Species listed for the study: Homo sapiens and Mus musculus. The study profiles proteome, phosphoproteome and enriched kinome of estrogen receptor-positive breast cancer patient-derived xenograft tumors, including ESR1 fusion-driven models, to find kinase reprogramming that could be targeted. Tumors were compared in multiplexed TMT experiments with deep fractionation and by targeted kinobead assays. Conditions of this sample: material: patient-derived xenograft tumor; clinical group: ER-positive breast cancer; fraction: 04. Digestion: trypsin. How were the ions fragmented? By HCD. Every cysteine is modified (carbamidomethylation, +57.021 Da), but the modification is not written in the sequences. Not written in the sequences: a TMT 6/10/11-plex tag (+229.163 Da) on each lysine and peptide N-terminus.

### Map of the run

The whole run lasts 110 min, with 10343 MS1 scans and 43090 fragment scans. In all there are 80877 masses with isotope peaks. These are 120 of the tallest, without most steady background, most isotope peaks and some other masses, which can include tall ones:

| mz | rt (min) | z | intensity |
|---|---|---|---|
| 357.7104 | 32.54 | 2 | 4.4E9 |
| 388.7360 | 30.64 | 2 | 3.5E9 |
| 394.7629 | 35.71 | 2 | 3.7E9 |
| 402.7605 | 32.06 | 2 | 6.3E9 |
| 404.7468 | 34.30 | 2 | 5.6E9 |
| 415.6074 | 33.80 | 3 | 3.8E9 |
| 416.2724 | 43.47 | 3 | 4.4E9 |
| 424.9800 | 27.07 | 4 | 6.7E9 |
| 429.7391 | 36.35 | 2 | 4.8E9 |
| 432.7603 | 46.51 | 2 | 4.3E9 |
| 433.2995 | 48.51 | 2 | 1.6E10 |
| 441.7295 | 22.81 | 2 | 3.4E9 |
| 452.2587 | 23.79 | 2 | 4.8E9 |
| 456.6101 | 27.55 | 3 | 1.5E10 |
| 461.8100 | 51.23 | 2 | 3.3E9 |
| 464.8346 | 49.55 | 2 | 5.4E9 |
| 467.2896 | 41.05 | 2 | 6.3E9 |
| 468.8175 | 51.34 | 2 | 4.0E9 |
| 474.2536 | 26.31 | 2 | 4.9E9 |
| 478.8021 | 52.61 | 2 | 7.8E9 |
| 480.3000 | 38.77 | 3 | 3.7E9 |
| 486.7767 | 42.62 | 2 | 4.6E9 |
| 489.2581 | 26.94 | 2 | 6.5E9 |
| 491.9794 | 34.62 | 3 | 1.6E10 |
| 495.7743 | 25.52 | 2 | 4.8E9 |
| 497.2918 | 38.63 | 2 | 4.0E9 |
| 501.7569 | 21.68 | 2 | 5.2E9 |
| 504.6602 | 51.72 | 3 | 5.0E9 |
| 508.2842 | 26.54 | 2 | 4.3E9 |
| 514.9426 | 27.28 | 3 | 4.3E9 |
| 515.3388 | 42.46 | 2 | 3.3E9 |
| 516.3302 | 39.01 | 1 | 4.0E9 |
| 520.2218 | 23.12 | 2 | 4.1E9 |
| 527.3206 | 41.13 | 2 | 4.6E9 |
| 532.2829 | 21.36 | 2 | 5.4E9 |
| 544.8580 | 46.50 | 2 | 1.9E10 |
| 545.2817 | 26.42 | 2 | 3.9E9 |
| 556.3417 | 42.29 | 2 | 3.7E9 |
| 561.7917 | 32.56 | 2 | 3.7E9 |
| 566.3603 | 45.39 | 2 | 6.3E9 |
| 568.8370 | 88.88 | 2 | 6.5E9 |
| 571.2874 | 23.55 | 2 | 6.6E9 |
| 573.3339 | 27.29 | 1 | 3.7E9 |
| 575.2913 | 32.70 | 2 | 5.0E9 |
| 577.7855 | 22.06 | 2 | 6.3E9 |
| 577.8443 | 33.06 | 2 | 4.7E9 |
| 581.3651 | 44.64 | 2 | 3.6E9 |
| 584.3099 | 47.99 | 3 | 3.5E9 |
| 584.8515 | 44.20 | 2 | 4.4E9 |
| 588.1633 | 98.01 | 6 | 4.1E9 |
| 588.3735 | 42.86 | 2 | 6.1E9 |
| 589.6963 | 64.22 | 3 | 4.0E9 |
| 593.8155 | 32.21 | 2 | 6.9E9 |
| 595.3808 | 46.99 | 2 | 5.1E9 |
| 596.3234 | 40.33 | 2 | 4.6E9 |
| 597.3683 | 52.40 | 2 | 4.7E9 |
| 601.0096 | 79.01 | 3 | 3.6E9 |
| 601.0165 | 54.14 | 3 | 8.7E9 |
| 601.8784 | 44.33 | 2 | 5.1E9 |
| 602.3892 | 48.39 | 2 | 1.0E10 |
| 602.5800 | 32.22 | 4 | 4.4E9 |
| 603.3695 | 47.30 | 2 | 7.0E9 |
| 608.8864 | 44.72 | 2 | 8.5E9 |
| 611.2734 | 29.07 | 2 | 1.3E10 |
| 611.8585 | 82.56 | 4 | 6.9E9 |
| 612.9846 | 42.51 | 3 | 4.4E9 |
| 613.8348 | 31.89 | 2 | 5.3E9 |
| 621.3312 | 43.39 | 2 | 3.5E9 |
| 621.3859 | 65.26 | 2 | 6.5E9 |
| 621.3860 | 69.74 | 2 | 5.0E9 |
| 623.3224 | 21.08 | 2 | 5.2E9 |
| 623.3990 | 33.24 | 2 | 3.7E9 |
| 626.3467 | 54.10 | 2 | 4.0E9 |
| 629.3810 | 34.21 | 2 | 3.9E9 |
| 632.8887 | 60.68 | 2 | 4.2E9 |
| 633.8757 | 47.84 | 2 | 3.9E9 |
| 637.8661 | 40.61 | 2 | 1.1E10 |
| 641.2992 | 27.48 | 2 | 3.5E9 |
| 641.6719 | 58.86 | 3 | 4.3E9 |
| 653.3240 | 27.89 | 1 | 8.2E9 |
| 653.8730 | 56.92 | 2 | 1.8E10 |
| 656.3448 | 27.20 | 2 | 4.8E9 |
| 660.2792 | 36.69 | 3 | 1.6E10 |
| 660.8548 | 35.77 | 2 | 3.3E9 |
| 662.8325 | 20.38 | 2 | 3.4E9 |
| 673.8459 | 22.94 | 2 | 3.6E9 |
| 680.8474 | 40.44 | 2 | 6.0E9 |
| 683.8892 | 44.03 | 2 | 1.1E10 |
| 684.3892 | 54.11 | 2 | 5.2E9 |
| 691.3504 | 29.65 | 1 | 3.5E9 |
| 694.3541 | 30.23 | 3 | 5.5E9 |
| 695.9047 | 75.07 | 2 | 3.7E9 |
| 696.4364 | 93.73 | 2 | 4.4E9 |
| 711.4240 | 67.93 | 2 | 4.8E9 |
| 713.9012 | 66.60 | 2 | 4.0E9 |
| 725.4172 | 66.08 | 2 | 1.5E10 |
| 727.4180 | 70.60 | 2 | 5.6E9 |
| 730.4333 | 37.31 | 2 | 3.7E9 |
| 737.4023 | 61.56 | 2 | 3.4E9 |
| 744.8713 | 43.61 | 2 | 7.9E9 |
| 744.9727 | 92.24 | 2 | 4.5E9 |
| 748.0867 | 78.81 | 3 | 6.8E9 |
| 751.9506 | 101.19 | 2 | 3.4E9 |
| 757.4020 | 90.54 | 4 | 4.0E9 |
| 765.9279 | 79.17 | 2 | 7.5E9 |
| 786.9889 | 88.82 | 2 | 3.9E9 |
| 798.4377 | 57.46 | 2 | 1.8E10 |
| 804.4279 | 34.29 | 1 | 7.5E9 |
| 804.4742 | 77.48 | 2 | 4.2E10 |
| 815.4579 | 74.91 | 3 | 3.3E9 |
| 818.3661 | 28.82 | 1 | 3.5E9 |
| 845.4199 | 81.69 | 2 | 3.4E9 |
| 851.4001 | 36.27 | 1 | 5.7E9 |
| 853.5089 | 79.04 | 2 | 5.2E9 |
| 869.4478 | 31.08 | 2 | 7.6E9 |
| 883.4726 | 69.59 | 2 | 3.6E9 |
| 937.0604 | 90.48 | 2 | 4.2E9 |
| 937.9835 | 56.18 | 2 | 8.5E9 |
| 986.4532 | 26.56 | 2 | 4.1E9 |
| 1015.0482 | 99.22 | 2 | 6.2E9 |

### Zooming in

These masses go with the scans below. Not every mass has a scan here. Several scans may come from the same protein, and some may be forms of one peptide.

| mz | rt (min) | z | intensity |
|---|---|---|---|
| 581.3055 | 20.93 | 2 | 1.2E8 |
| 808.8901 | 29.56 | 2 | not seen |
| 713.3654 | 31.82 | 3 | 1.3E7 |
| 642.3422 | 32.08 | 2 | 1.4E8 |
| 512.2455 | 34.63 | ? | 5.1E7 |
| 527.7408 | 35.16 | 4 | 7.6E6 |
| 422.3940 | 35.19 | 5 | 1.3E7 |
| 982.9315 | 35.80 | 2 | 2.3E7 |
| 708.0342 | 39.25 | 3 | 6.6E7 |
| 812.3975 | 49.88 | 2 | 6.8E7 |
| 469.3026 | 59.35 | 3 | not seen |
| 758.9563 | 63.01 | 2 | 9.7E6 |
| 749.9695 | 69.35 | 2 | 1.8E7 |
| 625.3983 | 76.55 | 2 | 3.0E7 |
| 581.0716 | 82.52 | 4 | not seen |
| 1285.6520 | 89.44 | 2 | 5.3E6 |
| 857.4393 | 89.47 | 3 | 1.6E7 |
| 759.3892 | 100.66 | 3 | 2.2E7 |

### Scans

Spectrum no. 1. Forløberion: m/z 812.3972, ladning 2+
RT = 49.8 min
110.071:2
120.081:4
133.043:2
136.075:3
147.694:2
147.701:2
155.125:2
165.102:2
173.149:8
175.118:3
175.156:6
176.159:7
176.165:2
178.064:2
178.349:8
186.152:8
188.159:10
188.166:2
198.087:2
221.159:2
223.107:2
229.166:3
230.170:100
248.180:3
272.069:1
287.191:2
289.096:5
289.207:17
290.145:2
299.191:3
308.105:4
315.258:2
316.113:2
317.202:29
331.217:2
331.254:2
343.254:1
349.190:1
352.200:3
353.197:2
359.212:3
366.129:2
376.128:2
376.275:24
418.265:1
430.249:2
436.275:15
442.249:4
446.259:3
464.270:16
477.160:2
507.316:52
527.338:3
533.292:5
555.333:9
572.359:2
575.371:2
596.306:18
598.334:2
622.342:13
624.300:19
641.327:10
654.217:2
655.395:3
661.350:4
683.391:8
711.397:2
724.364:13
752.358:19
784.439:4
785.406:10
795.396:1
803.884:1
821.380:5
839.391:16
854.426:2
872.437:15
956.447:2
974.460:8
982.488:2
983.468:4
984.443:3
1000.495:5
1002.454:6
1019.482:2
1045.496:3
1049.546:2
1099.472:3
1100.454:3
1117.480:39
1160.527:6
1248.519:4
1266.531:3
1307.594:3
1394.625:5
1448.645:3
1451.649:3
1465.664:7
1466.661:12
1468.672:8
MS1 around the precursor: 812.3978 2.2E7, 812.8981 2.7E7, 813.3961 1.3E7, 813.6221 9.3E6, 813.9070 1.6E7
First choice: SFCQSYDMK [near certain]
Source protein: Protein MON2 homolog (MON2, Q7Z3U7, Homo sapiens)
Explained peaks: 120.081: imm F; 133.043: imm C(cam); 136.075: imm Y; 230.170: tag ion; 289.096: int. CQ; 289.207: a1; 308.105: int. FC; 317.202: b1; 366.129: int. SYD; 376.128: int. CQS; 376.275: y1; 436.275: a2; 446.259: b2-H2O; 464.270: b2; 507.316: y2; 596.306: a3; 622.342: y3; 624.300: b3; 724.364: a4; 752.358: b4; 785.406: y4; 803.884: parent-NH3^2; 821.380: b5-H2O; 839.391: b5; 854.426: y5-H2O; 872.437: y5; 974.460: a6; 982.488: y6-H2O; 983.468: y6-NH3; 984.443: b6-H2O; 1000.495: y6; 1002.454: b6; 1099.472: b7-H2O; 1100.454: b7-NH3; 1117.480: b7; 1160.527: y7; 1248.519: b8; 1307.594: y8

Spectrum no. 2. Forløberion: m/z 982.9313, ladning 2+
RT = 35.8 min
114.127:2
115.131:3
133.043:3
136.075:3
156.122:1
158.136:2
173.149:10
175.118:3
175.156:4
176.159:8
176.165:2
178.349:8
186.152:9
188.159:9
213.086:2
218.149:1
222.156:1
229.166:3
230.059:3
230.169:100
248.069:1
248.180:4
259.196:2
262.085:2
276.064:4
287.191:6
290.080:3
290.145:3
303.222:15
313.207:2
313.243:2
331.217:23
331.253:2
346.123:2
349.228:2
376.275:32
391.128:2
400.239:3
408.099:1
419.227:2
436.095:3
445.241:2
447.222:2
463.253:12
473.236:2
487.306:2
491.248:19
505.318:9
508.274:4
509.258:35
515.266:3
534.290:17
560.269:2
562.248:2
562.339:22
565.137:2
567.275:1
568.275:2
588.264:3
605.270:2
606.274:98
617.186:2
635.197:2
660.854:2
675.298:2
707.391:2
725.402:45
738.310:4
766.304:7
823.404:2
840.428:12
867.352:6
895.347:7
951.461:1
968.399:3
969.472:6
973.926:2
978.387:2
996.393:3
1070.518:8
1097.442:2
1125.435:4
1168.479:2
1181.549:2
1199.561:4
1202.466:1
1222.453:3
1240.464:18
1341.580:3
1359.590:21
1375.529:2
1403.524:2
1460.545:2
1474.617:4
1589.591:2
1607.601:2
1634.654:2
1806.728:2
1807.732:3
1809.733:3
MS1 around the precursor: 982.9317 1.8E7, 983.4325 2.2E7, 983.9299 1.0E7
First choice: TCN[+0.9840]CETEDYGEK [near certain]
Source protein: Heterogeneous nuclear ribonucleoprotein U (HNRNPU, Q00839, Homo sapiens)
Explained peaks: 133.043: imm C(cam); 136.075: imm Y; 230.169: tag ion; 248.069: int. CN[+0.9840]-CO; 262.085: int. CE-CO; 276.064: int. CN[+0.9840]; 290.080: int. CE; 303.222: a1; 331.217: b1; 346.123: int. TED; 376.275: y1; 391.128: int. CET; 436.095: int. CN[+0.9840]C; 463.253: a2; 473.236: b2-H2O; 487.306: y2-H2O; 491.248: b2; 505.318: y2; 562.339: y3; 565.137: int. CN[+0.9840]CE; 588.264: b3-H2O; 606.274: b3; 707.391: y4-H2O; 725.402: y4; 738.310: a4; 766.304: b4; 823.404: y5-NH3; 840.428: y5; 867.352: a5; 895.347: b5; 951.461: y6-H2O; 968.399: a6; 969.472: y6; 973.926: parent-H2O^2; 978.387: b6-H2O; 996.393: b6; 1070.518: y7; 1097.442: a7; 1125.435: b7; 1181.549: y8-H2O; 1199.561: y8; 1222.453: b8-H2O; 1240.464: b8; 1341.580: y9-H2O; 1359.590: y9; 1375.529: a9; 1403.524: b9; 1460.545: b10; 1474.617: y10; 1589.591: b11; 1634.654: y11

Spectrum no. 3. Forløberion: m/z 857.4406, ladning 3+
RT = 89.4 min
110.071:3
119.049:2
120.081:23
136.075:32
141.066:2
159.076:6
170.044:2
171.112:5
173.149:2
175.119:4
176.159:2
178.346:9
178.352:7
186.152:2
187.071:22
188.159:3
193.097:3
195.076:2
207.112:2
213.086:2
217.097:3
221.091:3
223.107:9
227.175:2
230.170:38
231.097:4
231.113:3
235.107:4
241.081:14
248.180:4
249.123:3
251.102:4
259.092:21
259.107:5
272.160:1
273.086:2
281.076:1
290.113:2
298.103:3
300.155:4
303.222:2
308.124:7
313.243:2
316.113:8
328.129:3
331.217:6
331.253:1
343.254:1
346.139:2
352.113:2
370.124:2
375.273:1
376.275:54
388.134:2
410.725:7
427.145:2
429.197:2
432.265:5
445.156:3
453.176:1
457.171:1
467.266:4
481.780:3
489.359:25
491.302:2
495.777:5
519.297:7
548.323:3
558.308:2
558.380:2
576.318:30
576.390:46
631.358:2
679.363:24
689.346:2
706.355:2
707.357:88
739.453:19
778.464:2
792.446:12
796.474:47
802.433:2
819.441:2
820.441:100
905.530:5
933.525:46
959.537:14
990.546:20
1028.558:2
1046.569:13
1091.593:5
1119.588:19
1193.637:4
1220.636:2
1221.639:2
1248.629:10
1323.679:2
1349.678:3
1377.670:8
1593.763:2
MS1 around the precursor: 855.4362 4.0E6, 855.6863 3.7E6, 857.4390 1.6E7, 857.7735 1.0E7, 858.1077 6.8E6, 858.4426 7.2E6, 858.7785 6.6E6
First choice: TTSGMLLGEEEFSYGYSLK [near certain]
Source protein: Heterogeneous nuclear ribonucleoprotein U (HNRNPU, Q00839, Homo sapiens)
Explained peaks: 120.081: imm F; 136.075: imm Y; 159.076: int. GE-CO; 171.112: int. LG; 187.071: int. GE; 193.097: int. YG-CO; 207.112: int. FS-CO; 217.097: int. FS-H2O; 221.091: int. YG; 223.107: int. SY-CO; 227.175: int. LL; 230.170: tag ion; 231.097: int. EE-CO; 235.107: int. FS; 241.081: int. EE-H2O; 251.102: int. SY; 259.092: int. EE; 290.113: int. SYG-H2O; 298.103: int. GEE-H2O; 300.155: int. LGE; 303.222: a1; 308.124: int. SYG; 316.113: int. GEE; 331.217: b1; 370.124: int. EEE-H2O; 376.275: y1; 388.134: int. EEE; 429.197: int. LGEE; 432.265: b2; 445.156: int. GEEE; 489.359: y2; 491.302: a3; 519.297: b3; 548.323: a4; 558.308: b4-H2O; 558.380: y3-H2O; 576.318: b4; 576.390: y3; 679.363: a5; 689.346: b5-H2O; 707.357: b5; 739.453: y4; 778.464: y5-H2O; 792.446: a6; 796.474: y5; 802.433: b6-H2O; 820.441: b6; 905.530: a7; 933.525: b7; 959.537: y6; 990.546: b8; 1028.558: y7-H2O; 1046.569: y7; 1091.593: a9; 1119.588: b9; 1193.637: y8; 1220.636: a10; 1221.639: a10 isotope; 1248.629: b10; 1349.678: a11; 1377.670: b11; 1593.763: b13-H2O

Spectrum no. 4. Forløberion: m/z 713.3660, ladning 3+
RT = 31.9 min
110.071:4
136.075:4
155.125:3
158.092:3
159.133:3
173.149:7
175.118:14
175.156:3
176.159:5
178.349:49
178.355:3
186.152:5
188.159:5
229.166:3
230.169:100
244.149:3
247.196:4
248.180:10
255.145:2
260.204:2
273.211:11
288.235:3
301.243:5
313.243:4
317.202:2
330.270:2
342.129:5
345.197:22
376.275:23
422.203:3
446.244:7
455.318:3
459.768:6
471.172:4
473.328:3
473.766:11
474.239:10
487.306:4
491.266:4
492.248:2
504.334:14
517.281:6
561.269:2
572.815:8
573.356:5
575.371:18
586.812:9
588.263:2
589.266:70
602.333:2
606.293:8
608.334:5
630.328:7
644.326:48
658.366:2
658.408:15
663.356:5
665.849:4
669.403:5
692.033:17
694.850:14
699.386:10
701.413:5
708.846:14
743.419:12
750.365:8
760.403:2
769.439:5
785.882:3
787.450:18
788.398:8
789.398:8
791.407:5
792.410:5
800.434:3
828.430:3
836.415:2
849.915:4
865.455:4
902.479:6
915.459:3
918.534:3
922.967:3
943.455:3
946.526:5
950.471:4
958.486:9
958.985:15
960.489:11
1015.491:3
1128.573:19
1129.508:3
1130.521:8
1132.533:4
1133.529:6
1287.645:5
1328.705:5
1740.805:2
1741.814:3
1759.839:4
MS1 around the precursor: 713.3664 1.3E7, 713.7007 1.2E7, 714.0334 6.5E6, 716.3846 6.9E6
First choice: DEDKPEDEM[+15.9949]AQK [near certain]
Source protein: Calmodulin-regulated spectrin-associated protein 3 (CAMSAP3, Q9P1Y5, Homo sapiens)
Explained peaks: 230.169: tag ion; 317.202: a1; 342.129: int. PED; 345.197: b1; 376.275: y1; 446.244: a2; 471.172: int. PEDE; 473.766: b4^2; 474.239: b2; 487.306: y2-NH3; 504.334: y2; 517.281: y9^3; 561.269: a3; 575.371: y3; 586.812: b6^2; 589.266: b3; 602.333: int. EDK; 644.326: b7^2; 658.408: y4-CH4SO; 692.033: parent-CH4SO^3; 699.386: int. EDKP; 708.846: b8^2; 787.450: y5-CH4SO; 902.479: y6-CH4SO; 918.534: a4; 946.526: b4; 1128.573: y8-CH4SO; 1287.645: b7

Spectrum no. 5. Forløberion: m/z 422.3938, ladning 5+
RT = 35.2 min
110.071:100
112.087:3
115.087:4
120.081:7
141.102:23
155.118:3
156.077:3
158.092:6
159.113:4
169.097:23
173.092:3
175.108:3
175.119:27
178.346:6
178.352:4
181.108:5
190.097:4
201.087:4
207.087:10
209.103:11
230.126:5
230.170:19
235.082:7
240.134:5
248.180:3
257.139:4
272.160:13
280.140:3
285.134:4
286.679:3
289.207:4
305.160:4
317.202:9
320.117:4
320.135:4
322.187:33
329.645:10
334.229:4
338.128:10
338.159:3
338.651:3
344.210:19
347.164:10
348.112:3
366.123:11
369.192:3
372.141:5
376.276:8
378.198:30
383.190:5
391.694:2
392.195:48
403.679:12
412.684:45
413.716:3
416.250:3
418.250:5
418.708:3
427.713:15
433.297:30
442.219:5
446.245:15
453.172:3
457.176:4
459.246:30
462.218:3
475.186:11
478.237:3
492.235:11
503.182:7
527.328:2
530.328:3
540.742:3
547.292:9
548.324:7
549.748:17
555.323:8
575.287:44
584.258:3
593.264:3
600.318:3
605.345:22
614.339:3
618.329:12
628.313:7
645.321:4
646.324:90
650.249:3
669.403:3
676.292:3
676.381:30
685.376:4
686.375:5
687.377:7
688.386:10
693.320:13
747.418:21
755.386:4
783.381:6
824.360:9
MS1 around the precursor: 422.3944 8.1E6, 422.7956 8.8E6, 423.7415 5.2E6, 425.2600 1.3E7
First choice: SEEAHAEDSVMD[-18.0106]HHFR [very likely]
Source protein: SERPINE1 mRNA-binding protein 1 (Serbp1, Q9CY58, Mus musculus)
Explained peaks: 110.071: imm H; 112.087: imm R-NH3; 120.081: imm F; 158.092: y1-NH3; 173.092: int. EA-CO; 175.119: y1; 181.108: int. AH-CO; 201.087: int. EA; 207.087: int. D[-18.0106]H-CO; 209.103: int. AH; 230.126: y3^2; 230.170: tag ion; 235.082: int. D[-18.0106]H; 257.139: int. HF-CO; 280.140: int. AHA; 285.134: int. HF; 289.207: a1; 305.160: y2-NH3; 317.202: b1; 322.187: y2; 338.159: y5-H2O^2; 338.651: y5-NH3^2; 347.164: y5^2; 366.123: int. MD[-18.0106]H; 372.141: int. D[-18.0106]HH; 383.190: b5-H2O^2; 392.195: b5^2; 403.679: y6-H2O^2; 412.684: y6^2; 418.250: a2; 418.708: b6-H2O^2; 427.713: b6^2; 442.219: y3-NH3; 446.245: b2; 453.172: int. HAED; 459.246: y3; 462.218: y7^2; 492.235: b7^2; 503.182: int. MD[-18.0106]HH; 540.742: b8-H2O^2; 547.292: a3; 549.748: b8^2; 575.287: b3; 584.258: b9-H2O^2; 593.264: b9^2; 618.329: a4; 628.313: b4-H2O; 646.324: b4; 676.292: y5-NH3; 693.320: y5; 755.386: a5; 783.381: b5; 824.360: y6

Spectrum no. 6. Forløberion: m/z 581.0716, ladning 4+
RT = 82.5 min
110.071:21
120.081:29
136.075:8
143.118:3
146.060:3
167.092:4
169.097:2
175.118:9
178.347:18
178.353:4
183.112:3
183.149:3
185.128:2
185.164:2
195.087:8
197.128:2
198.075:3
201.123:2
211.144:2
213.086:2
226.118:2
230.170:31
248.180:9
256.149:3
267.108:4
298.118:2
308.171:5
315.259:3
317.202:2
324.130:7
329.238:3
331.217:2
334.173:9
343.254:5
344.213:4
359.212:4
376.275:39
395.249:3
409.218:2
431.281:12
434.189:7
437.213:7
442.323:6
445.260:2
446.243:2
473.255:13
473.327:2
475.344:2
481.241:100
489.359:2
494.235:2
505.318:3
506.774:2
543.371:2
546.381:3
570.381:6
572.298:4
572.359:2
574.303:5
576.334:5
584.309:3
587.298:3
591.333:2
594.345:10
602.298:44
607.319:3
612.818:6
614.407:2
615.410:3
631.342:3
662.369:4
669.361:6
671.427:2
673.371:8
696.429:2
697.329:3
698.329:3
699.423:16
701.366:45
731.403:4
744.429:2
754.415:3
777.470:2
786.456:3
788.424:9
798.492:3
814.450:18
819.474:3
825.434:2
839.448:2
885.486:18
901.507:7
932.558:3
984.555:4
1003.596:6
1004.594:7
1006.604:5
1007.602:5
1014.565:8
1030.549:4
First choice: NEEVLAVLGHELGHW[+31.9898]K [very likely]
Source protein: CAAX prenyl protease 1 homolog (ZMPSTE24, O75844, Homo sapiens)
Explained peaks: 110.071: imm H; 230.170: tag ion; 308.171: int. LGH; 324.130: int. GHE; 344.213: b1; 376.275: y1; 437.213: int. LGHE; 445.260: a2; 473.255: b2; 506.774: y6-H2O^2; 574.303: a3; 576.334: y2-H2O; 584.309: y7^2; 594.345: y2; 602.298: b3; 612.818: y8^2; 669.361: y9^2; 673.371: a4; 701.366: b4; 731.403: y3; 754.415: y11^2; 786.456: a5; 788.424: y4; 814.450: b5; 885.486: b6; 901.507: y5; 984.555: b7; 1030.549: y6

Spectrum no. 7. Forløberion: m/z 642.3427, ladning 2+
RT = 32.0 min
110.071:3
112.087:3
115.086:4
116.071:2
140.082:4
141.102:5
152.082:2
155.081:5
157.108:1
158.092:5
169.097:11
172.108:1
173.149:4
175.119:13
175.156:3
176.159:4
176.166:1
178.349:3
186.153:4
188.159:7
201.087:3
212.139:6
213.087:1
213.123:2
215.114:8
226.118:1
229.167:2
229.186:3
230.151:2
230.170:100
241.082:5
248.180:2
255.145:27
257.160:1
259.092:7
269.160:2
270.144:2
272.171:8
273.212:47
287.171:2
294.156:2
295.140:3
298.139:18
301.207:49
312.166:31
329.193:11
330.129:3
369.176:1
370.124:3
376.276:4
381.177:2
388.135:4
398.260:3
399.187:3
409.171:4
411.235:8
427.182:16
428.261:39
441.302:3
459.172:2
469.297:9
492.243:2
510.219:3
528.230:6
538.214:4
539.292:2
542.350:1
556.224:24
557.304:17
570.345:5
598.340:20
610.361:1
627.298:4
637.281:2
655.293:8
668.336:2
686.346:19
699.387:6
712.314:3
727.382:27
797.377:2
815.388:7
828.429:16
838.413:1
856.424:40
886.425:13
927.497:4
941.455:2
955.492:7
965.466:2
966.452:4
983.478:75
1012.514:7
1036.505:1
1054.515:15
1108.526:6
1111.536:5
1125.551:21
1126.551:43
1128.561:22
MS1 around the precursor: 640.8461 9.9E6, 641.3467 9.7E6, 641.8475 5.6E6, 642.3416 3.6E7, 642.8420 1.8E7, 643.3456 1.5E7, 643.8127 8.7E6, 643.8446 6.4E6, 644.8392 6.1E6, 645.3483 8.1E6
First choice: APAEEEVGPR [near certain]
Source protein: Calmodulin-regulated spectrin-associated protein 3 (CAMSAP3, Q9P1Y5, Homo sapiens)
Explained peaks: 112.087: imm R-NH3; 141.102: int. PA-CO; 155.081: int. GP; 157.108: y1-H2O; 158.092: y1-NH3; 169.097: int. PA; 175.119: y1; 201.087: int. AE; 230.170: tag ion; 241.082: int. EE-H2O; 255.145: y2-NH3; 259.092: int. EE; 272.171: y2; 273.212: a1; 298.139: int. PAE; 301.207: b1; 312.166: y3-NH3; 329.193: y3; 330.129: int. AEE; 370.124: int. EEE-H2O; 388.135: int. EEE; 398.260: b2; 411.235: y4-NH3; 427.182: int. PAEE; 428.261: y4; 441.302: a3; 459.172: int. AEEE; 469.297: b3; 492.243: y9^2; 539.292: y5-H2O; 556.224: int. PAEEE; 557.304: y5; 570.345: a4; 598.340: b4; 655.293: int. PAEEEV; 668.336: y6-H2O; 686.346: y6; 699.387: a5; 727.382: b5; 797.377: y7-H2O; 815.388: y7; 828.429: a6; 838.413: b6-H2O; 856.424: b6; 886.425: y8; 927.497: a7; 955.492: b7; 965.466: y9-H2O; 966.452: y9-NH3; 983.478: y9; 1012.514: b8

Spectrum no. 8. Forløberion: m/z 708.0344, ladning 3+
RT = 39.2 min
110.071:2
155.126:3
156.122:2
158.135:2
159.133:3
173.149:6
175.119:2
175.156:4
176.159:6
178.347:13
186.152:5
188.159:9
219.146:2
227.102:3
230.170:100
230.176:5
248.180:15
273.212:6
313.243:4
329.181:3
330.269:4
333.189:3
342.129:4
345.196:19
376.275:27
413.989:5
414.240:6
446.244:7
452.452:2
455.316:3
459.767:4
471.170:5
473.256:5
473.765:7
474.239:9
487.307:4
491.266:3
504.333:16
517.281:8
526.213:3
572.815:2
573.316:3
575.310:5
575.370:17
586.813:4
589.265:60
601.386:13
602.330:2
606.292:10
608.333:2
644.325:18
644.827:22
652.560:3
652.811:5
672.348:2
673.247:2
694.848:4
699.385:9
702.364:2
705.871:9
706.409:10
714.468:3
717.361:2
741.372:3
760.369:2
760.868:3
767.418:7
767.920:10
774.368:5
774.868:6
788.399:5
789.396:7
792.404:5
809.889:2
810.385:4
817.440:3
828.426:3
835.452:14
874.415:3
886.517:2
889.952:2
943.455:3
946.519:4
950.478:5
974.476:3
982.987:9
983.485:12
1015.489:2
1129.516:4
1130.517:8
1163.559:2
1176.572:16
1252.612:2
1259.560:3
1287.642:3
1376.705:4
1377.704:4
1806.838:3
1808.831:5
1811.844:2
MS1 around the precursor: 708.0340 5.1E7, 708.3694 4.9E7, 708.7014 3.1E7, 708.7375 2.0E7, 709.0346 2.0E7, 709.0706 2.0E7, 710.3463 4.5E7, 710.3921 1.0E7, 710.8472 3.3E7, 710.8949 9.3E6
Compared with scan 4, the neutral mass is about 15.99 Da lighter. Recurring here: scan 4's b4, b4^2, b6^2, b7, b7^2, y1, y2 and y3.
First choice: DEDKPEDEMAQK [near certain]
Source protein: Calmodulin-regulated spectrin-associated protein 3 (CAMSAP3, Q9P1Y5, Homo sapiens)
Explained peaks: 230.170: tag ion; 342.129: int. PED; 345.196: b1; 376.275: y1; 446.244: a2; 471.170: int. PEDE; 473.765: b4^2; 474.239: b2; 487.307: y2-NH3; 504.333: y2; 575.370: y3; 586.813: b6^2; 589.265: b3; 602.330: int. EDK; 644.325: b7^2; 644.827: b7^2 isotope; 673.247: int. PEDEMA; 699.385: int. EDKP; 702.364: parent-NH3^3; 706.409: y4; 767.418: y9^2; 767.920: y9^2 isotope; 774.368: b9^2; 774.868: b9^2 isotope; 809.889: b10^2; 817.440: y5-H2O; 835.452: y5; 946.519: b4; 950.478: y6; 1176.572: y8; 1287.642: b7

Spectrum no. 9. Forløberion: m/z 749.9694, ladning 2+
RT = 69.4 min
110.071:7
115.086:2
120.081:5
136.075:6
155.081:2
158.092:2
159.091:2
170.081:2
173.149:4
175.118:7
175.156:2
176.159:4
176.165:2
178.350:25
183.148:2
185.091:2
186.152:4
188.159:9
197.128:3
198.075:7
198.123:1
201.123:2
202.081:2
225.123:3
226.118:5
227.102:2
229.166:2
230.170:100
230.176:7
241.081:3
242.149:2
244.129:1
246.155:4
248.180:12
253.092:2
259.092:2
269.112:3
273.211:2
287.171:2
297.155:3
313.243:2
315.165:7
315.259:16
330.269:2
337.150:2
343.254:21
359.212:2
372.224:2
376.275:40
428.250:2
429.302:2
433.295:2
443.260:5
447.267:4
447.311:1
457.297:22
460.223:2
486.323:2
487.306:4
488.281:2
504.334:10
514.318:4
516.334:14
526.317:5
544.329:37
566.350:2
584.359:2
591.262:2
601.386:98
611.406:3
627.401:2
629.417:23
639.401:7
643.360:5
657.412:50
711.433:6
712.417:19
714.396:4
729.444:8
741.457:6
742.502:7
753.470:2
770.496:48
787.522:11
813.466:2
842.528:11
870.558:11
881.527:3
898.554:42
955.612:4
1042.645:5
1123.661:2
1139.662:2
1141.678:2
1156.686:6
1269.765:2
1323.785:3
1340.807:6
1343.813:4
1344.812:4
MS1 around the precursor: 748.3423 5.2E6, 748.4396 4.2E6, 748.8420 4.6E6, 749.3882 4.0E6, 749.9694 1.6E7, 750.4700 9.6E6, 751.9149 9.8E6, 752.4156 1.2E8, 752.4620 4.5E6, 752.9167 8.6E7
First choice: LNSLLQPQK [near certain]
Source protein: Autophagy-related protein 2 homolog B (ATG2B, Q96BY7, Homo sapiens)
Explained peaks: 198.123: int. QP-CO; 201.123: int. SL; 202.081: int. NS; 226.118: int. QP; 230.170: tag ion; 242.149: int. LQ; 297.155: int. NSL-H2O; 315.165: int. NSL; 315.259: a1; 343.254: b1; 376.275: y1; 428.250: int. NSLL; 429.302: a2; 457.297: b2; 486.323: y2-H2O; 487.306: y2-NH3; 504.334: y2; 516.334: a3; 526.317: b3-H2O; 544.329: b3; 584.359: y3-NH3; 601.386: y3; 629.417: a4; 639.401: b4-H2O; 657.412: b4; 711.433: y4-H2O; 712.417: y4-NH3; 729.444: y4; 741.457: parent-NH3^2; 742.502: a5; 753.470: b5-NH3; 770.496: b5; 842.528: y5; 870.558: a6; 881.527: b6-NH3; 898.554: b6; 955.612: y6; 1042.645: y7; 1123.661: b8; 1139.662: y8-NH3; 1156.686: y8

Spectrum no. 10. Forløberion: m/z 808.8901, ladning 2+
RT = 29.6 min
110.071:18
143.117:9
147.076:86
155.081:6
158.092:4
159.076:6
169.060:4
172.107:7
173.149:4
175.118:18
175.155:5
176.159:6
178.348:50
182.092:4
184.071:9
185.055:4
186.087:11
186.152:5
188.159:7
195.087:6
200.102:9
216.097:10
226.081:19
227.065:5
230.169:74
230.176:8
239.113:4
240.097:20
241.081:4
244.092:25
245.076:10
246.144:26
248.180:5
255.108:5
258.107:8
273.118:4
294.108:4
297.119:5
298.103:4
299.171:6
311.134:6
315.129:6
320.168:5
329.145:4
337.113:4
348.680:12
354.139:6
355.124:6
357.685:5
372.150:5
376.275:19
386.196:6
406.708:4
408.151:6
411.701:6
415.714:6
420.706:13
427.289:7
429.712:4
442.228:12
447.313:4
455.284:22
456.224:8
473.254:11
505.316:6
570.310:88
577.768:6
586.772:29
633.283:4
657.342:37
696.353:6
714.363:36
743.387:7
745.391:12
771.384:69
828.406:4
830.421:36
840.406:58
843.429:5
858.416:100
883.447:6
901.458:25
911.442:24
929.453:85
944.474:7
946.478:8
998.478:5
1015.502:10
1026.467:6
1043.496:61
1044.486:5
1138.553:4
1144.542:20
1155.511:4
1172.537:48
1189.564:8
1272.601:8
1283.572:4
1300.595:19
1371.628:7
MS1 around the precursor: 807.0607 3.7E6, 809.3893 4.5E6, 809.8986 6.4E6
First choice: PQDSGGSANEQAVQ [near certain]
Source protein: Elongin-B (Elob, P62869, Mus musculus)
Explained peaks: 147.076: y1; 158.092: int. AN-CO; 159.076: int. SA; 172.107: int. QA-CO; 186.087: int. AN; 200.102: int. QA; 216.097: int. GSA; 230.169: tag ion; 240.097: int. EQ-H2O; 244.092: int. QD; 246.144: y2; 255.108: int. SAN-H2O; 258.107: int. EQ; 273.118: int. SAN; 297.119: int. ANE-H2O; 299.171: y3-H2O; 311.134: int. EQA-H2O; 315.129: int. ANE; 329.145: int. EQA; 354.139: int. NEQ-H2O; 372.150: int. NEQ; 427.289: a2; 455.284: b2; 570.310: b3; 657.342: b4; 696.353: b5-H2O; 714.363: b5; 743.387: a6; 771.384: b6; 830.421: a7; 840.406: b7-H2O; 858.416: b7; 901.458: a8; 911.442: b8-H2O; 929.453: b8; 1015.502: a9; 1026.467: b9-NH3; 1043.496: b9; 1144.542: a10; 1155.511: b10-NH3; 1172.537: b10; 1272.601: a11; 1283.572: b11-NH3; 1300.595: b11; 1371.628: b12

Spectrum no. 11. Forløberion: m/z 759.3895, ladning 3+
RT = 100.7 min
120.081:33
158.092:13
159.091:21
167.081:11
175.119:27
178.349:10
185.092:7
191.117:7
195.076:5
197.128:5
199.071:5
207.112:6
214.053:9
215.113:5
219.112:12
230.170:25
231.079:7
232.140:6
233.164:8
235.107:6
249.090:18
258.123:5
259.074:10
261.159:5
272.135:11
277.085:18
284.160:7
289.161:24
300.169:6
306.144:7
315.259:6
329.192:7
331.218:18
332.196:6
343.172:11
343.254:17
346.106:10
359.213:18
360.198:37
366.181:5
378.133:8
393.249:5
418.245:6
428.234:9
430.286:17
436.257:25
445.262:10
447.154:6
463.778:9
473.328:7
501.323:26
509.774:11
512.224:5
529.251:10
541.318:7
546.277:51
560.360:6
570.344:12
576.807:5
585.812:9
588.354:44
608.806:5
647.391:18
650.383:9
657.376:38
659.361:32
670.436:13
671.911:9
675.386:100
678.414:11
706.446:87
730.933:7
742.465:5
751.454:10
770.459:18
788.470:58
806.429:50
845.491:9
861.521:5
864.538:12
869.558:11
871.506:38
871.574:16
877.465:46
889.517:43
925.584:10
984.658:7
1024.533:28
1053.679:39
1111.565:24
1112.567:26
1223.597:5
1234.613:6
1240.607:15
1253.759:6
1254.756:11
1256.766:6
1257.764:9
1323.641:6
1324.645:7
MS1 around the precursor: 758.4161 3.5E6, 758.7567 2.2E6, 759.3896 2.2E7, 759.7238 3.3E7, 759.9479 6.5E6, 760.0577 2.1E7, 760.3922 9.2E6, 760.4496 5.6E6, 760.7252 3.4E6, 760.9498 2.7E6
First choice: LSASSLTM[+15.9949]ESFAFLWAGGR [near certain]
Source protein: Heterogeneous nuclear ribonucleoprotein U (HNRNPU, Q00839, Homo sapiens)
Explained peaks: 120.081: imm F; 158.092: y1-NH3; 159.091: imm W; 175.119: y1; 191.117: int. FA-CO; 207.112: int. SF-CO; 215.113: y2-NH3; 219.112: int. FA; 230.170: tag ion; 231.079: int. TM[+15.9949]-H2O; 232.140: y2; 233.164: int. FL-CO; 235.107: int. SF; 249.090: int. TM[+15.9949]; 258.123: int. WA; 259.074: int. M[+15.9949]E-H2O; 261.159: int. FL; 272.135: y3-NH3; 277.085: int. M[+15.9949]E; 289.161: y3; 300.169: int. LW; 306.144: int. SFA; 315.259: a1; 332.196: int. AFL; 343.172: y4-NH3; 343.254: b1; 360.198: y4; 366.181: int. FAF; 378.133: int. TM[+15.9949]E; 430.286: b2; 473.328: a3; 501.323: b3; 529.251: y5-NH3; 546.277: y5; 560.360: a4; 570.344: b4-H2O; 588.354: b4; 647.391: a5; 657.376: b5-H2O; 659.361: y6; 675.386: b5; 770.459: b6-H2O; 788.470: b6; 806.429: y7; 861.521: a7; 871.506: b7-H2O; 877.465: y8; 889.517: b7; 1024.533: y9; 1111.565: y10; 1112.567: y10 isotope; 1234.613: b10-H2O; 1240.607: y11; 1323.641: y12-CH4SO; 1324.645: y12-CH4SO isotope

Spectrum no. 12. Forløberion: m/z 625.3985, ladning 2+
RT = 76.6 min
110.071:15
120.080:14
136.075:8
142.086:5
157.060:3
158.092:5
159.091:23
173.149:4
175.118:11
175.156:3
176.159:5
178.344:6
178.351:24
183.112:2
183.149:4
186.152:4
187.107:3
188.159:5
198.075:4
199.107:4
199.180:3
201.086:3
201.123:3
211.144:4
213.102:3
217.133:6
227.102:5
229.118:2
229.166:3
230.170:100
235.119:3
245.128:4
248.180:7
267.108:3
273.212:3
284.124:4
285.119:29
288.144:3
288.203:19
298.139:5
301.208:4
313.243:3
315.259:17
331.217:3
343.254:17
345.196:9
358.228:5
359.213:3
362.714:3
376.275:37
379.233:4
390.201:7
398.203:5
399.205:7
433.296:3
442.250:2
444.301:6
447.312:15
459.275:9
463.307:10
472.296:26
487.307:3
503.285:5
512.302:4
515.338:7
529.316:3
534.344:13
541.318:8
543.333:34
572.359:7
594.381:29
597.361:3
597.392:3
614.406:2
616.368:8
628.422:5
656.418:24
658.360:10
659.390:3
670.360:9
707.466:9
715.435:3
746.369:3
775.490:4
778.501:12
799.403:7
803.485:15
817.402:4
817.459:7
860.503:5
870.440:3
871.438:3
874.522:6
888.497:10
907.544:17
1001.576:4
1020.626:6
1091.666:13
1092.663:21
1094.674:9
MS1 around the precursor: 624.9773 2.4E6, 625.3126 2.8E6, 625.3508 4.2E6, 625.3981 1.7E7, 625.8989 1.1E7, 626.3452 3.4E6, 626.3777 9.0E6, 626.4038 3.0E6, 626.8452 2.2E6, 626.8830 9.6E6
First choice: IEAIFAK [very likely]; else LEALFAK [long shot]
The I/L forms fit the peaks equally well.
Source protein: Calmodulin-regulated spectrin-associated protein 3 (CAMSAP3, Q9P1Y5, Homo sapiens) (or a close relative)
Explained peaks, taking the likeliest candidate: 120.080: imm F; 230.170: tag ion; 315.259: a1; 343.254: b1; 376.275: y1; 444.301: a2; 447.312: y2; 472.296: b2; 515.338: a3; 543.333: b3; 594.381: y3; 628.422: a4; 656.418: b4; 707.466: y4; 775.490: a5; 778.501: y5; 803.485: b5; 874.522: b6; 907.544: y6

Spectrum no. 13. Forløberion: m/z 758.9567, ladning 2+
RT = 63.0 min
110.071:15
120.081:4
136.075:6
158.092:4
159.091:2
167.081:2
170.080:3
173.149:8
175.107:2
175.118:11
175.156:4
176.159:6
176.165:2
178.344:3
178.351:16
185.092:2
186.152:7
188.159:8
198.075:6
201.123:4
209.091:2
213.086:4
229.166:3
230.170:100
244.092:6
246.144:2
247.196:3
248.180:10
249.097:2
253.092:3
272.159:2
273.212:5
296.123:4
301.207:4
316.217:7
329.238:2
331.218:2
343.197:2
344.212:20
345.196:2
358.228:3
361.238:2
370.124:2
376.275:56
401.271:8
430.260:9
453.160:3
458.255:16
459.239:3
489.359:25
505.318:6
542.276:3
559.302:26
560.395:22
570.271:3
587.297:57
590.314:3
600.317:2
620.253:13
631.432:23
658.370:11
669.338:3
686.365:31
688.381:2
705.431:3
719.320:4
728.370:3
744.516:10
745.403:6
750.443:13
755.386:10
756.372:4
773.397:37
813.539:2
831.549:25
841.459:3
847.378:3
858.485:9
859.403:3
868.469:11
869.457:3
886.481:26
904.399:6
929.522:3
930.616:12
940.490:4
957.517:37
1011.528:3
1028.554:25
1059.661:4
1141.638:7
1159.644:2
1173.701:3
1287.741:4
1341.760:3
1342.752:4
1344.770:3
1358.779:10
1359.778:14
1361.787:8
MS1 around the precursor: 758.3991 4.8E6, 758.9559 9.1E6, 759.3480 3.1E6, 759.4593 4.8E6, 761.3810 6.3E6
First choice: NNEVSLAALK [near certain]
Source protein: Protein MON2 homolog (MON2, Q7Z3U7, Homo sapiens)
Explained peaks: 201.123: int. SL; 230.170: tag ion; 244.092: int. NE; 272.159: int. SLA; 316.217: a1; 343.197: int. SLAA; 344.212: b1; 376.275: y1; 430.260: a2; 458.255: b2; 489.359: y2; 559.302: a3; 560.395: y3; 570.271: b3-NH3; 587.297: b3; 631.432: y4; 658.370: a4; 669.338: b4-NH3; 686.365: b4; 744.516: y5; 745.403: a5; 750.443: parent-NH3^2; 755.386: b5-H2O; 756.372: b5-NH3; 773.397: b5; 813.539: y6-H2O; 831.549: y6; 858.485: a6; 868.469: b6-H2O; 869.457: b6-NH3; 886.481: b6; 929.522: a7; 930.616: y7; 940.490: b7-NH3; 957.517: b7; 1011.528: b8-NH3; 1028.554: b8; 1059.661: y8; 1141.638: b9; 1173.701: y9

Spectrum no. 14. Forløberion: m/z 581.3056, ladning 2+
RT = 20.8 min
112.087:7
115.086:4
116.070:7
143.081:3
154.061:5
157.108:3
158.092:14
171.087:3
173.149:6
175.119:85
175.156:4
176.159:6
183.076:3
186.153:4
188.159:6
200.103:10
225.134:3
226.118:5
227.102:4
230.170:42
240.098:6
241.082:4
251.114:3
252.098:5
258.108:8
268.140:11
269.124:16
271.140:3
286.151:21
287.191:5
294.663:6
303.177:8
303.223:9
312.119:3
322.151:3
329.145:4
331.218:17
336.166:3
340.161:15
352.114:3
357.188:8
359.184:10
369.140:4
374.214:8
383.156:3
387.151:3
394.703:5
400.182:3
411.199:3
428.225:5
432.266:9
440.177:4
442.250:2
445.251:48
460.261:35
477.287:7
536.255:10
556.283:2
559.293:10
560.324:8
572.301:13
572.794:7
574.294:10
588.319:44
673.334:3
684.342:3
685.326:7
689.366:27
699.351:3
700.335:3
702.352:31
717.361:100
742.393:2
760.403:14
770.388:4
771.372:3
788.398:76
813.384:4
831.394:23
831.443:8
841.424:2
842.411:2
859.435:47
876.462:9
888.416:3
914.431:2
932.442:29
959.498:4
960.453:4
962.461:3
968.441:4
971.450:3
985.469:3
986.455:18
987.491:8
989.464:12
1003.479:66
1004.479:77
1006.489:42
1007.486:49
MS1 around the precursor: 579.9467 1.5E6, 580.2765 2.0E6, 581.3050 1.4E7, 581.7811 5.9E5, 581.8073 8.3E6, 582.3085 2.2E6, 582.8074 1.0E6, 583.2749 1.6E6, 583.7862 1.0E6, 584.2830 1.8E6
First choice: TEQEAAQR [near certain]
Source protein: Calmodulin-regulated spectrin-associated protein 3 (CAMSAP3, Q9P1Y5, Homo sapiens)
Explained peaks: 112.087: imm R-NH3; 115.086: int. AA-CO; 143.081: int. AA; 157.108: y1-H2O; 158.092: y1-NH3; 175.119: y1; 200.103: int. AQ; 230.170: tag ion; 240.098: int. EQ-H2O; 258.108: int. EQ; 271.140: int. AAQ; 286.151: y2-NH3; 303.177: y2; 303.223: a1; 329.145: int. QEA; 331.218: b1; 357.188: y3-NH3; 369.140: int. EQE-H2O; 374.214: y3; 387.151: int. EQE; 400.182: int. QEAA; 428.225: y4-NH3; 432.266: a2; 442.250: b2-H2O; 445.251: y4; 460.261: b2; 556.283: y5-H2O; 560.324: a3; 572.301: parent-H2O^2; 572.794: parent-NH3^2; 574.294: y5; 588.319: b3; 684.342: y6-H2O; 685.326: y6-NH3; 689.366: a4; 699.351: b4-H2O; 700.335: b4-NH3; 702.352: y6; 717.361: b4; 760.403: a5; 770.388: b5-H2O; 771.372: b5-NH3; 788.398: b5; 813.384: y7-H2O; 831.394: y7; 831.443: a6; 841.424: b6-H2O; 842.411: b6-NH3; 859.435: b6; 959.498: a7; 987.491: b7

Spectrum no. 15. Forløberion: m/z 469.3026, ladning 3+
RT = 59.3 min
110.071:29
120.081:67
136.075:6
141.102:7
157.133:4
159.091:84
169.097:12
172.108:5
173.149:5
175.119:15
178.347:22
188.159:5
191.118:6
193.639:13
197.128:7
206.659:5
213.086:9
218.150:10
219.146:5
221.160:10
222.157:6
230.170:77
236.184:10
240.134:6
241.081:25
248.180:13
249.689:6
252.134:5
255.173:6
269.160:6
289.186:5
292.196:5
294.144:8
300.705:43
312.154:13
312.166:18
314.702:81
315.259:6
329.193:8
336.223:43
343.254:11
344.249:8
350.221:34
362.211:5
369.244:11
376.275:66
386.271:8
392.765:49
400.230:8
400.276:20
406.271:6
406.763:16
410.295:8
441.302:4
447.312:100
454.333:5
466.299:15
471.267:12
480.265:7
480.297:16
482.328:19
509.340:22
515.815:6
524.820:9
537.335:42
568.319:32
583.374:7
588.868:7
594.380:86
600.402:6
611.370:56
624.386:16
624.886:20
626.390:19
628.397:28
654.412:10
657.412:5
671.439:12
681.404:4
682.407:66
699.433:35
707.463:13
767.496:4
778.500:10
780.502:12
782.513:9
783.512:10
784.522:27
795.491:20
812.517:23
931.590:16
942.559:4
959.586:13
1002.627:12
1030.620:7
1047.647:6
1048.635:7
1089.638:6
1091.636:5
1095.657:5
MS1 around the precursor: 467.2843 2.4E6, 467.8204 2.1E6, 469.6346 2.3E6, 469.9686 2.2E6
Compared with scan 12, this peptide measures about 156.10 Da heavier. Shared peaks include that scan's y1, y2, y3, y4 and y5. Shifted by that mass: that scan's b2 to 628.397 (b3 here), b3 to 699.433 (b4 here), b4 to 812.517 (b5 here), b5 to 959.586 (b6 here), b6 to 1030.620 (b7 here).
First choice: RIEAIFAK [near certain]
Source protein: Calmodulin-regulated spectrin-associated protein 3 (CAMSAP3, Q9P1Y5, Homo sapiens)
Explained peaks: 120.081: imm F; 193.639: b1^2; 230.170: tag ion; 314.702: b3^2; 350.221: b4^2; 376.275: y1; 386.271: b1; 406.763: b5^2; 447.312: y2; 480.297: b6^2; 482.328: b2-NH3; 515.815: b7^2; 594.380: y3; 600.402: a3; 611.370: b3-NH3; 628.397: b3; 671.439: a4; 682.407: b4-NH3; 699.433: b4; 707.463: y4; 778.500: y5; 784.522: a5; 795.491: b5-NH3; 812.517: b5; 931.590: a6; 942.559: b6-NH3; 959.586: b6; 1002.627: a7; 1030.620: b7

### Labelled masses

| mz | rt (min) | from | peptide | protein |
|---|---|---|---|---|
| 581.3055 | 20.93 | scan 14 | TEQEAAQR | CAMSAP3 |
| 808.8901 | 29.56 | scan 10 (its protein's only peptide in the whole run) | PQDSGGSANEQAVQ | Elob (rests on one peptide) |
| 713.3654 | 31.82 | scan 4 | DEDKPEDEM[+15.9949]AQK | CAMSAP3 |
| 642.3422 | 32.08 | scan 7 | APAEEEVGPR | CAMSAP3 |
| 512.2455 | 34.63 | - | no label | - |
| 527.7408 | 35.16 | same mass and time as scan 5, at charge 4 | SEEAHAEDSVMD[-18.0106]HHFR | Serbp1 |
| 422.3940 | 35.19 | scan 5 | SEEAHAEDSVMD[-18.0106]HHFR | Serbp1 |
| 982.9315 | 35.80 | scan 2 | TCN[+0.9840]CETEDYGEK | HNRNPU |
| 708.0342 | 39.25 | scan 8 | DEDKPEDEMAQK | CAMSAP3 |
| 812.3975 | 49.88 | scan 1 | SFCQSYDMK | MON2 |
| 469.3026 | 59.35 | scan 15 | RIEAIFAK | CAMSAP3 |
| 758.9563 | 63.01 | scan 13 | NNEVSLAALK | MON2 |
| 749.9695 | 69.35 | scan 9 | LNSLLQPQK | ATG2B |
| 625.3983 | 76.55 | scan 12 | IEAIFAK | CAMSAP3 (or a close relative) |
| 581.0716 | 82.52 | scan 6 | NEEVLAVLGHELGHW[+31.9898]K | ZMPSTE24 |
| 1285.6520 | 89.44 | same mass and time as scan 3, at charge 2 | TTSGMLLGEEEFSYGYSLK | HNRNPU |
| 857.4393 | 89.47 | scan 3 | TTSGMLLGEEEFSYGYSLK | HNRNPU |
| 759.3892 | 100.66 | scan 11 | LSASSLTM[+15.9949]ESFAFLWAGGR | HNRNPU |

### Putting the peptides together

- Scans 1 and 13: 2 peptides of Protein MON2 homolog (MON2, Q7Z3U7, Homo sapiens). These scans cover residues 371-379 and 1158-1167 of its 1717 residues.
- Scans 2, 3 and 11: 3 peptides of Heterogeneous nuclear ribonucleoprotein U (HNRNPU, Q00839, Homo sapiens). These scans cover residues 306-324, 366-384 and 388-399 of its 825 residues.
- Scans 4, 7, 8, 12, 14 and 15: 5 peptides of Calmodulin-regulated spectrin-associated protein 3 (CAMSAP3, Q9P1Y5, Homo sapiens). These scans cover residues 184-191, 620-627, 891-902 and 964-973 of its 1249 residues. 1 of the peptides could also come from a close relative.